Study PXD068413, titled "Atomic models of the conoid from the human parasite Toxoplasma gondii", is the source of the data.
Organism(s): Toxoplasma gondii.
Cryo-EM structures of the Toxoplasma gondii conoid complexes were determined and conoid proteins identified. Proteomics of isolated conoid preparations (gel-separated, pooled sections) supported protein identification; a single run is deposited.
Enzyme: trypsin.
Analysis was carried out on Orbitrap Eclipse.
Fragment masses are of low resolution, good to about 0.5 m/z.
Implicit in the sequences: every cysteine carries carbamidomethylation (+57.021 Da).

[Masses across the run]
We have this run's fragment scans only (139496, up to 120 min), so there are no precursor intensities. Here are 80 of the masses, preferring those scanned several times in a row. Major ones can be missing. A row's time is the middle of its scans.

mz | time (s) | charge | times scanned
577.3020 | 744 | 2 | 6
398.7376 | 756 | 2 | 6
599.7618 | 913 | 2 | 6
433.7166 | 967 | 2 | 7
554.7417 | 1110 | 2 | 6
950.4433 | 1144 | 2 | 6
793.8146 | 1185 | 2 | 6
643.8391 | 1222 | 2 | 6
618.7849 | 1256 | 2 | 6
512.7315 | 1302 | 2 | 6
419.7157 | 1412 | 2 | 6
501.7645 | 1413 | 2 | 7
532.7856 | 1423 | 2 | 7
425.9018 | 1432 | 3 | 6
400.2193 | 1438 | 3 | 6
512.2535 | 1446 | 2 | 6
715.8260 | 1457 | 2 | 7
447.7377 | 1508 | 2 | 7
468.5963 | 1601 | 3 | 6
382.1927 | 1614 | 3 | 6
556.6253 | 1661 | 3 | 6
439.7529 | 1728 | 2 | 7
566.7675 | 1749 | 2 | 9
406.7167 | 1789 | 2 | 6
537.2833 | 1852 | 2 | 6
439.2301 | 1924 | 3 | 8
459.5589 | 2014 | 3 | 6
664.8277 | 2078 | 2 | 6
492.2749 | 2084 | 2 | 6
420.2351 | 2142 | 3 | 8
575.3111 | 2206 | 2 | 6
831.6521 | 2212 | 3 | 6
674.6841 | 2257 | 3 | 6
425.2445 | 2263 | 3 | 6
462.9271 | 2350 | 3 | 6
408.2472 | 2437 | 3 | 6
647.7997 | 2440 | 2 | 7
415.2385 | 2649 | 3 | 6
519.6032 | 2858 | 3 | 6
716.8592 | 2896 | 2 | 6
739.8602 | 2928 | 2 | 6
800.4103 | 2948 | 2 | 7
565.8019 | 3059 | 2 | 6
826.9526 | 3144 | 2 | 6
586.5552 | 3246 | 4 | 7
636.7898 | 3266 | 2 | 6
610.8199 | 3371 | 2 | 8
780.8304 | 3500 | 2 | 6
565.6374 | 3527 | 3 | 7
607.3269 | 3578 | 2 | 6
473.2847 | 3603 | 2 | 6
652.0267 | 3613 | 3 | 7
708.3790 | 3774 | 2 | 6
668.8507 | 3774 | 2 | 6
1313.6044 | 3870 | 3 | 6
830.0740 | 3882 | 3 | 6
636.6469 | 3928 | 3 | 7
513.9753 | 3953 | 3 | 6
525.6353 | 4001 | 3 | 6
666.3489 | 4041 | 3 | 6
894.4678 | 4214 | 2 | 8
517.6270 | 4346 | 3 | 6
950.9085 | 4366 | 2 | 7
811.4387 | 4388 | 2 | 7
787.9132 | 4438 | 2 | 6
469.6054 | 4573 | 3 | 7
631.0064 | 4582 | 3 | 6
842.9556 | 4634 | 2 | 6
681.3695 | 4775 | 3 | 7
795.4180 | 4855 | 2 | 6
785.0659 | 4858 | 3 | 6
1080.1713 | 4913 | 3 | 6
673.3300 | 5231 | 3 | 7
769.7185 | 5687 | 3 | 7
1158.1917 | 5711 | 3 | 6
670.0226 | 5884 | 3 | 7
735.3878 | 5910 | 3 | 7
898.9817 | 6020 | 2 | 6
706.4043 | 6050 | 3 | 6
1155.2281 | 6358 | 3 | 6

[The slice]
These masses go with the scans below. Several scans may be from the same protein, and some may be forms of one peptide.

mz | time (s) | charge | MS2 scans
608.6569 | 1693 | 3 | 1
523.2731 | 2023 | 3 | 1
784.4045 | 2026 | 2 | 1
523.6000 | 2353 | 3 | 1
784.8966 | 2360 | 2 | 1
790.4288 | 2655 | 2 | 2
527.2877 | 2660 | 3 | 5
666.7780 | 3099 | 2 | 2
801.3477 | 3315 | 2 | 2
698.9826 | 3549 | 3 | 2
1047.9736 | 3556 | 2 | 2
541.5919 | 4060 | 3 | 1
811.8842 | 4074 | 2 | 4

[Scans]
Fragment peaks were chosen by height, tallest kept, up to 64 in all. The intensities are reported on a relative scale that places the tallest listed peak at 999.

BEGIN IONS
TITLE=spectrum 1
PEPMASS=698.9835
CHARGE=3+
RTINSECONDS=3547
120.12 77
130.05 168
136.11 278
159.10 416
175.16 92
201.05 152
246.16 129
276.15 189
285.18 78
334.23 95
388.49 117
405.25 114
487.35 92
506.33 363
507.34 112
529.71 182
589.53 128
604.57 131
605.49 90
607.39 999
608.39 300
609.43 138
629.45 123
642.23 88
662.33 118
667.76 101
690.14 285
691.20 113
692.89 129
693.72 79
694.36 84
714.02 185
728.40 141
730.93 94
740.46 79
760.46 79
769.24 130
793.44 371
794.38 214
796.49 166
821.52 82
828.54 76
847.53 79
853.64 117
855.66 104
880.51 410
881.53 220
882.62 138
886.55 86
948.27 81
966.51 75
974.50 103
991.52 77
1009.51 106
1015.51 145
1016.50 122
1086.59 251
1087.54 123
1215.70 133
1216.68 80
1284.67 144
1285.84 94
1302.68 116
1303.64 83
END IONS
Sequence: YGLLGHDDSGAESWTTETR
Certainty: confident
Source protein: Uncharacterized protein (TGME49_201760, A0A125YUC9)
What each peak is: Imm-Y 136.11 | Imm-W 159.10 | y1 175.16 | y2 276.15 | b3 334.23 | y3 405.25 | y4 506.33 | y4 iso1 507.34 | y5 607.39 | y6 793.44 | y6 iso1 794.38 | y14²⁺ 796.49 | y7 880.51 | y18²⁺ 966.51 | y8-H2O 991.52 | y8 1009.51 | b10 1015.51 | b11 1086.59 | b11 iso1 1087.54 | b12 1215.70 | b12 iso1 1216.68 | b13 1302.68 | b13 iso1 1303.64

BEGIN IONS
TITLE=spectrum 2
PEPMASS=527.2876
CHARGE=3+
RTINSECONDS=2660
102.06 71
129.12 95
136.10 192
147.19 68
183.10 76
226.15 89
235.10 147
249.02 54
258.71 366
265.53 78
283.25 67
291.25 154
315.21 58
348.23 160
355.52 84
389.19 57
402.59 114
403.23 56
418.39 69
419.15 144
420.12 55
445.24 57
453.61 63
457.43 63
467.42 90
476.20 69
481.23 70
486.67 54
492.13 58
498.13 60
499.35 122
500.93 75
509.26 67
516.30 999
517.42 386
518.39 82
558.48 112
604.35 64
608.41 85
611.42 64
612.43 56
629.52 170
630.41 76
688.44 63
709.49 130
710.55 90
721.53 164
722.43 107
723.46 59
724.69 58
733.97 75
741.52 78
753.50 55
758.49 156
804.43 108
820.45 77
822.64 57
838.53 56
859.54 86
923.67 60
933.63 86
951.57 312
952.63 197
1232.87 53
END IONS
Sequence: IPHPLYTELPQGSK
Certainty: confident
Source protein: Uncharacterized protein (TGME49_201760, A0A125YUC9)
What each peak is: y1-H2O 129.12 | Imm-Y 136.10 | y1 147.19 | a2 183.10 | y5²⁺ 258.71 | y3 291.25 | b3 348.23 | y4 419.15 | y4 iso1 420.12 | b4 445.24 | b8-H2O²⁺ 467.42 | y5-NH3 499.35 | y5 516.30 | y5 iso1 517.42 | b5 558.48 | y6-H2O 611.42 | y6 629.52 | y6 iso1 630.41 | b6 721.53 | y13²⁺ 733.97 | y7 758.49 | b7-H2O 804.43 | b7 822.64 | y8 859.54 | b8-H2O 933.63 | b8 951.57 | b8 iso1 952.63 | y11 1232.87

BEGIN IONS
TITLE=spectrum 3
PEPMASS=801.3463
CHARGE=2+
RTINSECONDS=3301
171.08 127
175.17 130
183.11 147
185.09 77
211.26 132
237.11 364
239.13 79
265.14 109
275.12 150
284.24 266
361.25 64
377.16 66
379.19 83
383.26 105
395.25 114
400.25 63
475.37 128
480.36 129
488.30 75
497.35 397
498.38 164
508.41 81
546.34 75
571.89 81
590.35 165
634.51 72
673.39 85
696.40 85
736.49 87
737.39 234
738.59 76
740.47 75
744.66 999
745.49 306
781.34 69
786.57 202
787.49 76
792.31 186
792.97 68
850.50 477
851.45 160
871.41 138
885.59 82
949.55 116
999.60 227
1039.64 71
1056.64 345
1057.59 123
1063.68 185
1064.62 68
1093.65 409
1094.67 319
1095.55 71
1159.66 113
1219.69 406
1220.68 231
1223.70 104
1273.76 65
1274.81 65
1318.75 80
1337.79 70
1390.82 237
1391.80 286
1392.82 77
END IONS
Sequence: TYNCNVLM[Oxidation]DNWR
Certainty: confident
Source protein: Uncharacterized protein (TGME49_201760, A0A125YUC9)
What each peak is: y1 175.17 | a2 237.11 | b2 265.14 | b3 379.19 | y3 475.37 | y4 590.35 | y5 737.39 | parent-H2O²⁺ 792.31 | y6 850.50 | y6 iso1 851.45 | y7 949.55 | y8 1063.68 | y8 iso1 1064.62 | y9 1223.70 | y10 1337.79

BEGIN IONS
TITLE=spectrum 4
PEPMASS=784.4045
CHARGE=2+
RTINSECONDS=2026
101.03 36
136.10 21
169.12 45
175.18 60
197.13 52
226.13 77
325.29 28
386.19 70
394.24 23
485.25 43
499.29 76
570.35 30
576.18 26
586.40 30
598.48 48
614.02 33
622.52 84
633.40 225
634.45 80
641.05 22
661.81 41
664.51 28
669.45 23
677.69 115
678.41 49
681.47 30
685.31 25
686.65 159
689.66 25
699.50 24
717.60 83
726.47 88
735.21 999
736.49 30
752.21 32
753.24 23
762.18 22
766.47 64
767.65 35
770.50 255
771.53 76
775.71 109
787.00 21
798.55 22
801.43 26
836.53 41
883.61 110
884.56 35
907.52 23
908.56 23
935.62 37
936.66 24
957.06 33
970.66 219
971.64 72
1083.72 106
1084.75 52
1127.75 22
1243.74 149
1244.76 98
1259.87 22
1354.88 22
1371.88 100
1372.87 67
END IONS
Sequence: VPQCLSLHGSNSLR
Certainty: confident
Source protein: Uncharacterized protein (TGME49_201760, A0A125YUC9)
What each peak is: y1 175.18 | b2 197.13 | b3 325.29 | b4 485.25 | a5 570.35 | b5 598.48 | y11²⁺ 622.52 | y6 633.40 | y6 iso1 634.45 | y12-H2O²⁺ 677.69 | b6 685.31 | y12²⁺ 686.65 | y13²⁺ 735.21 | y7 770.50 | y7 iso1 771.53 | parent-H2O²⁺ 775.71 | b7 798.55 | y8 883.61 | y8 iso1 884.56 | b8 935.62 | b8 iso1 936.66 | y9 970.66 | y9 iso1 971.64 | y10 1083.72 | y10 iso1 1084.75 | y11 1243.74 | y11 iso1 1244.76 | y12 1371.88 | y12 iso1 1372.87

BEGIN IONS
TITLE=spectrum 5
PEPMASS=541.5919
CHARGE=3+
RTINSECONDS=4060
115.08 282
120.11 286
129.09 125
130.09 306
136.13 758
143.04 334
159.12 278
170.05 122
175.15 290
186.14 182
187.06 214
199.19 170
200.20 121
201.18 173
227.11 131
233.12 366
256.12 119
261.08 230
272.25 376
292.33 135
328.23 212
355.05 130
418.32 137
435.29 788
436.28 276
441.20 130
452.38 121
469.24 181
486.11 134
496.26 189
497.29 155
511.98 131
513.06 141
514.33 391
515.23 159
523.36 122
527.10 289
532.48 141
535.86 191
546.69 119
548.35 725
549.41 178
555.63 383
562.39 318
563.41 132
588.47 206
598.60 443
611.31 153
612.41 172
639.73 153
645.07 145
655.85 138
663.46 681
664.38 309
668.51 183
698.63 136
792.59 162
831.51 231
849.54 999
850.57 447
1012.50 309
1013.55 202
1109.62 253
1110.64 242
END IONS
Sequence: AAGQWPYGEDIYPR
Certainty: confident
Source protein: Uncharacterized protein (TGME49_201760, A0A125YUC9)
What each peak is: a2 115.08 | Imm-Y 136.13 | b2 143.04 | Imm-W 159.12 | y1 175.15 | y2 272.25 | b4 328.23 | y3-NH3 418.32 | y3 435.29 | y3 iso1 436.28 | b5-H2O 496.26 | b5 514.33 | b5 iso1 515.23 | parent-H2O³⁺ 535.86 | y4 548.35 | y4 iso1 549.41 | y9²⁺ 555.63 | b6 611.31 | y5 663.46 | y5 iso1 664.38 | y6 792.59 | b8 or y7-H2O 831.51 | y7 849.54 | y7 iso1 850.57 | y8 1012.50 | y8 iso1 1013.55 | y9 1109.62

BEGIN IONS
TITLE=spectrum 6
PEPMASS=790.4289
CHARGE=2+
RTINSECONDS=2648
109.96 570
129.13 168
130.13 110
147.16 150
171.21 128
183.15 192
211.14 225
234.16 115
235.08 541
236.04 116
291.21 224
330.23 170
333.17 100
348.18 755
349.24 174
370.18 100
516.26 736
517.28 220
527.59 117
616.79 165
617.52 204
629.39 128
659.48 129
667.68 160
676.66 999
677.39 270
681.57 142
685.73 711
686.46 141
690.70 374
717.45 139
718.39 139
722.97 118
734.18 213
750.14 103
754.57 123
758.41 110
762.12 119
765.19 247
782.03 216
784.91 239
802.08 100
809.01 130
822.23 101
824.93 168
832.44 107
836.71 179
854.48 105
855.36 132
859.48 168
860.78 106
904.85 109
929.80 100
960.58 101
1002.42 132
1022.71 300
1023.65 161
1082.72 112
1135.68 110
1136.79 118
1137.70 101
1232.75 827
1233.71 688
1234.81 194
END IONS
The same neutral mass as scan 2, in a different charge state and at about the same time. The peaks in common include scan 2's y1, y3, y5, y6, y7, y8, y11 and y13²⁺.
Sequence: IPHPLYTELPQGSK
Certainty: confident
Source protein: Uncharacterized protein (TGME49_201760, A0A125YUC9)
What each peak is: Imm-H 109.96 | y1-H2O 129.13 | y1 147.16 | a2 183.15 | b2 211.14 | y2 234.16 | y3 291.21 | b3-H2O 330.23 | b3 348.18 | y5 516.26 | y5 iso1 517.28 | y6 629.39 | y12²⁺ 685.73 | y13²⁺ 734.18 | y7 758.41 | y8 859.48 | y9 1022.71 | y9 iso1 1023.65 | y10 1135.68 | y11 1232.75 | y11 iso1 1233.71

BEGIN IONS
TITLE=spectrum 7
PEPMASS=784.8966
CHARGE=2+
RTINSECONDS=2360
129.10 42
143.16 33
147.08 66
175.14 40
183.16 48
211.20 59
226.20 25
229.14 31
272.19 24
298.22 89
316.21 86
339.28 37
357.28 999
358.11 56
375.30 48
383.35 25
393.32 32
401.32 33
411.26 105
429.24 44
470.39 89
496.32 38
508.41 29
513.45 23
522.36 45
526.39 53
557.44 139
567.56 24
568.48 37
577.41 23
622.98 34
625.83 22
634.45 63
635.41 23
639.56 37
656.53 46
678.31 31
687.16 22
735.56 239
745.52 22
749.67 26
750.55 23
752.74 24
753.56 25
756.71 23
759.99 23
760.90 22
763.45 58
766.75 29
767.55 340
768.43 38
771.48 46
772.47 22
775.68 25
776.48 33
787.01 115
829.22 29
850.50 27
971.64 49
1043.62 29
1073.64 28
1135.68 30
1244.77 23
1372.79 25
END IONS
Against scan 4, the neutral mass is about 0.98 Da heavier. The peaks in common include that scan's y1, y11²⁺ and y13²⁺.
Sequence: VPQCLSLHGSN[Deamidated]SLR
Certainty: confident
Source protein: Uncharacterized protein (TGME49_201760, A0A125YUC9)
What each peak is: y1 175.14 | y3-H2O 357.28 | y3-H2O iso1 358.11 | y3 375.30 | y5 577.41 | y11²⁺ 622.98 | y6 634.45 | y6 iso1 635.41 | y13²⁺ 735.56 | y7 771.48 | y7 iso1 772.47 | y9 971.64 | y11 1244.77 | y12 1372.79

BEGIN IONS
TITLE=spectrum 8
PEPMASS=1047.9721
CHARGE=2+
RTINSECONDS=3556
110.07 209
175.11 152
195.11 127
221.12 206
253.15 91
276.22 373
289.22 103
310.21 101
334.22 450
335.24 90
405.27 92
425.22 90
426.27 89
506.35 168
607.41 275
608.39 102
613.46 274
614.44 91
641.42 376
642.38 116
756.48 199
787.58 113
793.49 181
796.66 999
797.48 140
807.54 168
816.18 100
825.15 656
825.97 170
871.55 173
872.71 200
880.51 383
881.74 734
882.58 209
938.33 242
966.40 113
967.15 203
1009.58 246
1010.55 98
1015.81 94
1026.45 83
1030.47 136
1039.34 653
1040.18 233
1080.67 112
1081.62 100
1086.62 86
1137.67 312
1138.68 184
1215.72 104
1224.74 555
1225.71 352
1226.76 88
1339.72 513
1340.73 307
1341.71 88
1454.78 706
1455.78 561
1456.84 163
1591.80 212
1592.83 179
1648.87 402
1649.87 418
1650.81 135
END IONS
The same neutral mass as scan 1, at another charge and at about the same time. The peaks in common include scan 1's y2, y3, y4, y5, y6, y7, y8 and y14²⁺.
Sequence: YGLLGHDDSGAESWTTETR
Certainty: confident
Source protein: Uncharacterized protein (TGME49_201760, A0A125YUC9)
What each peak is: Imm-H 110.07 | y1 175.11 | b2 221.12 | y2 276.22 | b3 334.22 | y3 405.27 | y4 506.35 | y5 607.41 | y5 iso1 608.39 | a6 613.46 | b6 641.42 | b6 iso1 642.38 | b7 756.48 | y14-H2O²⁺ 787.58 | y6 793.49 | y14²⁺ 796.66 | y15²⁺ 825.15 | b8 871.55 | y7 880.51 | y16²⁺ 881.74 | y17²⁺ 938.33 | y8 1009.58 | y8 iso1 1010.55 | parent-H2O²⁺ 1039.34 | y9 1080.67 | b11 1086.62 | y10 1137.67 | y10 iso1 1138.68 | b12 1215.72 | y11 1224.74 | y11 iso1 1225.71 | y12 1339.72 | y12 iso1 1340.73 | y13 1454.78 | y13 iso1 1455.78 | y14 1591.80 | y14 iso1 1592.83 | y15 1648.87 | y15 iso1 1649.87

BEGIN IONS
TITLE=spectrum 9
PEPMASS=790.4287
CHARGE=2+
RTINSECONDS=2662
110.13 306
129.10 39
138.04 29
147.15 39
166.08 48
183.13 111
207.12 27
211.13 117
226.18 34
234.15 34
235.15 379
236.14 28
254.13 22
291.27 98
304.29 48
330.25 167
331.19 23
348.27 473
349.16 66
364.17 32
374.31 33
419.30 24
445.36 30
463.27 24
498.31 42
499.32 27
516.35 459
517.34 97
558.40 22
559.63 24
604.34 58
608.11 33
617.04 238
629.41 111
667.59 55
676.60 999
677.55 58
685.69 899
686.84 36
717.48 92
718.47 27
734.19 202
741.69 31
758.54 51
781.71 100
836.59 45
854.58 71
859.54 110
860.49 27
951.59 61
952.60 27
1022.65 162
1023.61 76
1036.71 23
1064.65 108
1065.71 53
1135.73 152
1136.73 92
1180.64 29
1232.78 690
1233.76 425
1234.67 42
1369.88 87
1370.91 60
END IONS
Same precursor as scan 6 and at about the same time. The peaks in common include that scan's y6, y7, y8, y9, y10, y11, y12²⁺ and y13²⁺.
Sequence: IPHPLYTELPQGSK
Certainty: confident
Source protein: Uncharacterized protein (TGME49_201760, A0A125YUC9)
What each peak is: Imm-H 110.13 | y1-H2O 129.10 | y1 147.15 | a2 183.13 | b2 211.13 | y2 234.15 | y3 291.27 | b3-H2O 330.25 | b3 348.27 | y4 419.30 | b4 445.36 | y5-H2O 498.31 | y5 516.35 | y5 iso1 517.34 | b5 558.40 | y11²⁺ 617.04 | y6 629.41 | y12-H2O²⁺ 676.60 | y12²⁺ 685.69 | b13²⁺ 717.48 | y13²⁺ 734.19 | y7 758.54 | parent-H2O²⁺ 781.71 | y8 859.54 | y8 iso1 860.49 | b8 951.59 | b8 iso1 952.60 | y9 1022.65 | y9 iso1 1023.61 | a9 1036.71 | b9 1064.65 | b9 iso1 1065.71 | y10 1135.73 | y10 iso1 1136.73 | y11 1232.78 | y11 iso1 1233.76 | y12 1369.88 | y12 iso1 1370.91

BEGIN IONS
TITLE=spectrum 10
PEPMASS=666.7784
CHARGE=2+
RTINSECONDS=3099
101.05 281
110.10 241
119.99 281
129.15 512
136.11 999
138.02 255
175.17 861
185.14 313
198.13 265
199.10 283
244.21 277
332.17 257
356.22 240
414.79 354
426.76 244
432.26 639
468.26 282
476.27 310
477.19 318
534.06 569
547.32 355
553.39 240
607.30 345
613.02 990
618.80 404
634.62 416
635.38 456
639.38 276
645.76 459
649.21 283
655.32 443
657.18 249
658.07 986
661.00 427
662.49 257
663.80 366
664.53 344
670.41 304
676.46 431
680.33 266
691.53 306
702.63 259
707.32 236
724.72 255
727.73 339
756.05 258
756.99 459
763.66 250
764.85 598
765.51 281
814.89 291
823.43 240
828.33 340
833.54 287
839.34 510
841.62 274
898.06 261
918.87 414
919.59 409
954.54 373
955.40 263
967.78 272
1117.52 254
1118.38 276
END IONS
Sequence: QSYDYEDWAR
Certainty: confident
Source protein: Uncharacterized protein (TGME49_201760, A0A125YUC9)
What each peak is: a1 101.05 | Imm-Y 136.11 | y1 175.17 | b2-H2O 198.13 | b2-NH3 199.10 | y3 432.26 | b4-H2O 476.27 | b4-NH3 477.19 | y4 547.32 | b5-H2O 639.38 | parent-H2O²⁺ 658.07 | y5 676.46 | y6 839.34 | y7 954.54 | y7 iso1 955.40 | y8 1117.52

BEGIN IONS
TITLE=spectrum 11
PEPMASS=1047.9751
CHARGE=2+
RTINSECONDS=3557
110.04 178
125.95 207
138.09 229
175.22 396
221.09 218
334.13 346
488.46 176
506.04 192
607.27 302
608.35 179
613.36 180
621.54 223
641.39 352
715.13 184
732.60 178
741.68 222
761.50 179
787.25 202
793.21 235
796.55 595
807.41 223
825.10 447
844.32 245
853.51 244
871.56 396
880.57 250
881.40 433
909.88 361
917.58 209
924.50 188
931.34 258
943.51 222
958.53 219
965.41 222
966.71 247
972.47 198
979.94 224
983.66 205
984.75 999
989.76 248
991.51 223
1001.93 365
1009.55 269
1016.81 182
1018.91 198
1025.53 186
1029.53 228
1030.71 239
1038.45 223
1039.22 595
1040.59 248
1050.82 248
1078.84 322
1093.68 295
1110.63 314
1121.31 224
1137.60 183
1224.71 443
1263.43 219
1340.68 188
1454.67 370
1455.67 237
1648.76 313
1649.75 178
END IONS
The same precursor as scan 8 and at about the same time. The peaks in common include scan 8's y8, y10, y11, y13, y14²⁺, y15, y15²⁺ and y16²⁺.
Sequence: YGLLGHDDSGAESWTTETR
Certainty: confident
Source protein: Uncharacterized protein (TGME49_201760, A0A125YUC9)
What each peak is: Imm-H 110.04 | y1 175.22 | b2 221.09 | b3 334.13 | y4-H2O 488.46 | y5 607.27 | b6 641.39 | y6 793.21 | y14²⁺ 796.55 | y15²⁺ 825.10 | b8-H2O 853.51 | b8 871.56 | y7 880.57 | y16²⁺ 881.40 | b9 958.53 | y18²⁺ 966.71 | y8-H2O 991.51 | y8 1009.55 | parent-H2O²⁺ 1039.22 | y10 1137.60 | y11 1224.71 | y13 1454.67 | y13 iso1 1455.67 | y15 1648.76 | y15 iso1 1649.75

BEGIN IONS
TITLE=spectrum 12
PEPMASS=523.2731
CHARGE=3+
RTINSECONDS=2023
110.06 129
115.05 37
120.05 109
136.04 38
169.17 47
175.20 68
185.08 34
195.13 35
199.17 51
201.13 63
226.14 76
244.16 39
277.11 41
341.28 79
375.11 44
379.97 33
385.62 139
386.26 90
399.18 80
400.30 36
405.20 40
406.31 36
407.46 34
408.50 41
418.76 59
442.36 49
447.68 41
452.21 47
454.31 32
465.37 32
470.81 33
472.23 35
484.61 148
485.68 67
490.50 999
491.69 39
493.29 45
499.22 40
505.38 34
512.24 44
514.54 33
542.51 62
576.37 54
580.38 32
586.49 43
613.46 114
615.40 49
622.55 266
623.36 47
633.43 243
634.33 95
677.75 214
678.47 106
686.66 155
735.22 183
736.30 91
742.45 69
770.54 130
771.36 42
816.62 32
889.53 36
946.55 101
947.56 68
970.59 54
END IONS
The same neutral mass as scan 4, in a different charge state and at about the same time. Recurring here: that scan's y1, y6, y7, y9, y11²⁺, y12²⁺ and y13²⁺.
Sequence: VPQCLSLHGSNSLR
Certainty: confident
Source protein: Uncharacterized protein (TGME49_201760, A0A125YUC9)
What each peak is: Imm-H 110.06 | a2 169.17 | y1 175.20 | y7²⁺ 385.62 | y8²⁺ 442.36 | y13³⁺ 490.50 | y10²⁺ 542.51 | y5 576.37 | b5-H2O 580.38 | y11-H2O²⁺ 613.46 | y6-H2O 615.40 | y11²⁺ 622.55 | y6 633.43 | y6 iso1 634.33 | y12-H2O²⁺ or y12-NH3²⁺ 677.75 | y12²⁺ 686.66 | y13²⁺ 735.22 | y7 770.54 | y7 iso1 771.36 | y9 970.59

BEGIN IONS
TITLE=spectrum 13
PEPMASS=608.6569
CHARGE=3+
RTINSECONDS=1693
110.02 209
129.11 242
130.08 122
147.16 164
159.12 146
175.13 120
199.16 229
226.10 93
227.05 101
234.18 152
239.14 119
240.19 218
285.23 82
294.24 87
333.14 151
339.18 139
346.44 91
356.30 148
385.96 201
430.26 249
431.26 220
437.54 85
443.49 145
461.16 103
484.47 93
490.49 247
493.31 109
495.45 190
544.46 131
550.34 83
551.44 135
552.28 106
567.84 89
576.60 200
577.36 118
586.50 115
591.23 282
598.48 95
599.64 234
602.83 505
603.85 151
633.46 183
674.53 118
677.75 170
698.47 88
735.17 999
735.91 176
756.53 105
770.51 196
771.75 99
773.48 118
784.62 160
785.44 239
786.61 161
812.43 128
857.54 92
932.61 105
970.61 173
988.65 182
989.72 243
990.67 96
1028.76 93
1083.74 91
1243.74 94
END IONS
Compared with scan 12, this peptide measures about 256.15 Da heavier. The peaks in common include that scan's y1, y5, y6, y7, y7²⁺, y9 and y13²⁺.
Sequence: QKVPQCLSLHGSNSLR
Certainty: confident
Source protein: Uncharacterized protein (TGME49_201760, A0A125YUC9)
What each peak is: Imm-H 110.02 | b2²⁺ 129.11 | y1 175.13 | b2-NH3 240.19 | b3 356.30 | y7²⁺ 385.96 | y5 576.60 | parent-H2O³⁺ 602.83 | y6 633.46 | y13²⁺ 735.17 | y7 770.51 | y14²⁺ 784.62 | y9 970.61 | y10 1083.74 | y11 1243.74

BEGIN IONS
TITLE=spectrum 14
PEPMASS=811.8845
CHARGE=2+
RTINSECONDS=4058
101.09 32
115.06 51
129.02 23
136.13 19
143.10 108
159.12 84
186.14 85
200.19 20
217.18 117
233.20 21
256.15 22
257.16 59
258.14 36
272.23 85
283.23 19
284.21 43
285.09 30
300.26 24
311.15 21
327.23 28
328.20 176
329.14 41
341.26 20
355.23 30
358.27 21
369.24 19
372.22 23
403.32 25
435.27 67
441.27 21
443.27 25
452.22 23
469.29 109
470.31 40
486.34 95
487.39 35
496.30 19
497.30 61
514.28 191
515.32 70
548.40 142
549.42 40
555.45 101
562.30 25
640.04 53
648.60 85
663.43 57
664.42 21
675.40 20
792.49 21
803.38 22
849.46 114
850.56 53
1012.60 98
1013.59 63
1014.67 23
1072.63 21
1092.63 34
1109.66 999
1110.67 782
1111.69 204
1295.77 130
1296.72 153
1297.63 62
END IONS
The same neutral mass as scan 5, in a different charge state and at about the same time. Recurring here: that scan's y3, y4, y5, y6, y7, y8, y9 and y9²⁺.
Sequence: AAGQWPYGEDIYPR
Certainty: confident
Source protein: Uncharacterized protein (TGME49_201760, A0A125YUC9)
What each peak is: a2 115.06 | Imm-Y 136.13 | b2 143.10 | Imm-W 159.12 | b3 200.19 | y2 272.23 | a4 300.26 | b4-NH3 311.15 | b4 328.20 | y3 435.27 | a5 486.34 | b5-H2O 496.30 | b5-NH3 497.30 | b5 514.28 | b5 iso1 515.32 | y4 548.40 | y4 iso1 549.42 | y9²⁺ 555.45 | y10²⁺ 648.60 | y5 663.43 | y5 iso1 664.42 | y6 792.49 | y7 849.46 | y7 iso1 850.56 | y8 1012.60 | y8 iso1 1013.59 | y9-NH3 1092.63 | y9 1109.66 | y9 iso1 1110.67 | y10 1295.77

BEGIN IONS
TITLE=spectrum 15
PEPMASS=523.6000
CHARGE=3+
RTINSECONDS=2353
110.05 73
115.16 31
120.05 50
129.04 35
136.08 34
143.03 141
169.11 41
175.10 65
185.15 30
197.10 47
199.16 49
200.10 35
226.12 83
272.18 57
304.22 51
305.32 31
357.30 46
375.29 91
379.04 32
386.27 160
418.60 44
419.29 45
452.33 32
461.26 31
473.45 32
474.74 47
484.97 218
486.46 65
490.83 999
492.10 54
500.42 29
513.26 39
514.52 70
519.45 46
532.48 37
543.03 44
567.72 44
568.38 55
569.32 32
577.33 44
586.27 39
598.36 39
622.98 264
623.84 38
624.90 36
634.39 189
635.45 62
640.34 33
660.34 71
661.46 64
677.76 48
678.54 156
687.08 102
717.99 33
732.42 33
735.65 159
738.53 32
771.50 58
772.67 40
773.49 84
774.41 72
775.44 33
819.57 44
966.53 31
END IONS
Same neutral mass as scan 7, at another charge and at about the same time. Recurring here: scan 7's y1, y3, y5, y6, y7, y11²⁺ and y13²⁺.
Sequence: VPQCLSLHGSN[Deamidated]SLR
Certainty: confident
Source protein: Uncharacterized protein (TGME49_201760, A0A125YUC9)
What each peak is: Imm-H 110.05 | y1 175.10 | b2 197.10 | y3-H2O 357.30 | y3 375.29 | y7²⁺ 386.27 | y9²⁺ 486.46 | y13³⁺ 490.83 | y10²⁺ 543.03 | y5 577.33 | b5 598.36 | y11²⁺ 622.98 | y6 634.39 | y6 iso1 635.45 | y12²⁺ 687.08 | y13²⁺ 735.65 | y7 771.50

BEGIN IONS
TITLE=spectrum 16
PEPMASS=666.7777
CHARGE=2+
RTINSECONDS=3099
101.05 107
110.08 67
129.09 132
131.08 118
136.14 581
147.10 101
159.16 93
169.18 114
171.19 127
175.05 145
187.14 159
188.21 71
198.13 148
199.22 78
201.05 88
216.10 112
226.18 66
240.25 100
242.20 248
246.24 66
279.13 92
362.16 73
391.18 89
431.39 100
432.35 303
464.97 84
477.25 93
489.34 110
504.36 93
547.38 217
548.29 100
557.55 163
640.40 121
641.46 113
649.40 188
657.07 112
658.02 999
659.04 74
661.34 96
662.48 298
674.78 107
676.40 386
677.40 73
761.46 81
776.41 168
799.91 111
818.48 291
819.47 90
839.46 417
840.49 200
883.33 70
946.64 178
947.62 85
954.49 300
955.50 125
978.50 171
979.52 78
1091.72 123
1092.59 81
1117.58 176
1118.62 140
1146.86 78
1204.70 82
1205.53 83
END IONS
The same precursor as scan 10 and at about the same time. The peaks in common include scan 10's y3, y4, y5, y6, y7 and y8.
Sequence: QSYDYEDWAR
Certainty: confident
Source protein: Uncharacterized protein (TGME49_201760, A0A125YUC9)
What each peak is: Imm-Y 136.14 | Imm-W 159.16 | b2-H2O 198.13 | b2 216.10 | y2 246.24 | b3-NH3 362.16 | y3 432.35 | b4-NH3 477.25 | y4 547.38 | y4 iso1 548.29 | b5-NH3 640.40 | parent-H2O²⁺ 658.02 | y5 676.40 | y5 iso1 677.40 | y6 839.46 | y6 iso1 840.49 | b7-H2O 883.33 | y7 954.49 | y7 iso1 955.50 | y8 1117.58 | y8 iso1 1118.62 | y9 1204.70

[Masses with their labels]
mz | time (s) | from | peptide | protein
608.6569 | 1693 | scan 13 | QKVPQCLSLHGSNSLR | Uncharacterized protein (A0A125YUC9)
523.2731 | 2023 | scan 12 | VPQCLSLHGSNSLR | Uncharacterized protein (A0A125YUC9)
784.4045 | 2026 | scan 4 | VPQCLSLHGSNSLR | Uncharacterized protein (A0A125YUC9)
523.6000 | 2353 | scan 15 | VPQCLSLHGSN[Deamidated]SLR | Uncharacterized protein (A0A125YUC9)
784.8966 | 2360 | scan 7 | VPQCLSLHGSN[Deamidated]SLR | Uncharacterized protein (A0A125YUC9)
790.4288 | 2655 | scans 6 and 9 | IPHPLYTELPQGSK | Uncharacterized protein (A0A125YUC9)
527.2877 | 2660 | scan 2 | IPHPLYTELPQGSK | Uncharacterized protein (A0A125YUC9)
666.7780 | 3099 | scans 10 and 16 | QSYDYEDWAR | Uncharacterized protein (A0A125YUC9)
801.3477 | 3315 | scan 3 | TYNCNVLM[Oxidation]DNWR | Uncharacterized protein (A0A125YUC9)
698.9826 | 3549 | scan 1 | YGLLGHDDSGAESWTTETR | Uncharacterized protein (A0A125YUC9)
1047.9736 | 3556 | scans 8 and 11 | YGLLGHDDSGAESWTTETR | Uncharacterized protein (A0A125YUC9)
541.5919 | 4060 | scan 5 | AAGQWPYGEDIYPR | Uncharacterized protein (A0A125YUC9)
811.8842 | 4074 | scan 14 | AAGQWPYGEDIYPR | Uncharacterized protein (A0A125YUC9)

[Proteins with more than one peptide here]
- Scans 1, 2, 3, 4, 5, 6, 7, 8, 9, 10, 11, 12, 13, 14, 15 and 16: 7 peptides of Uncharacterized protein (TGME49_201760, A0A125YUC9). These scans cover residues 15-30, 35-46, 63-76, 83-92, 100-118 and 133-146 of its 336 residues.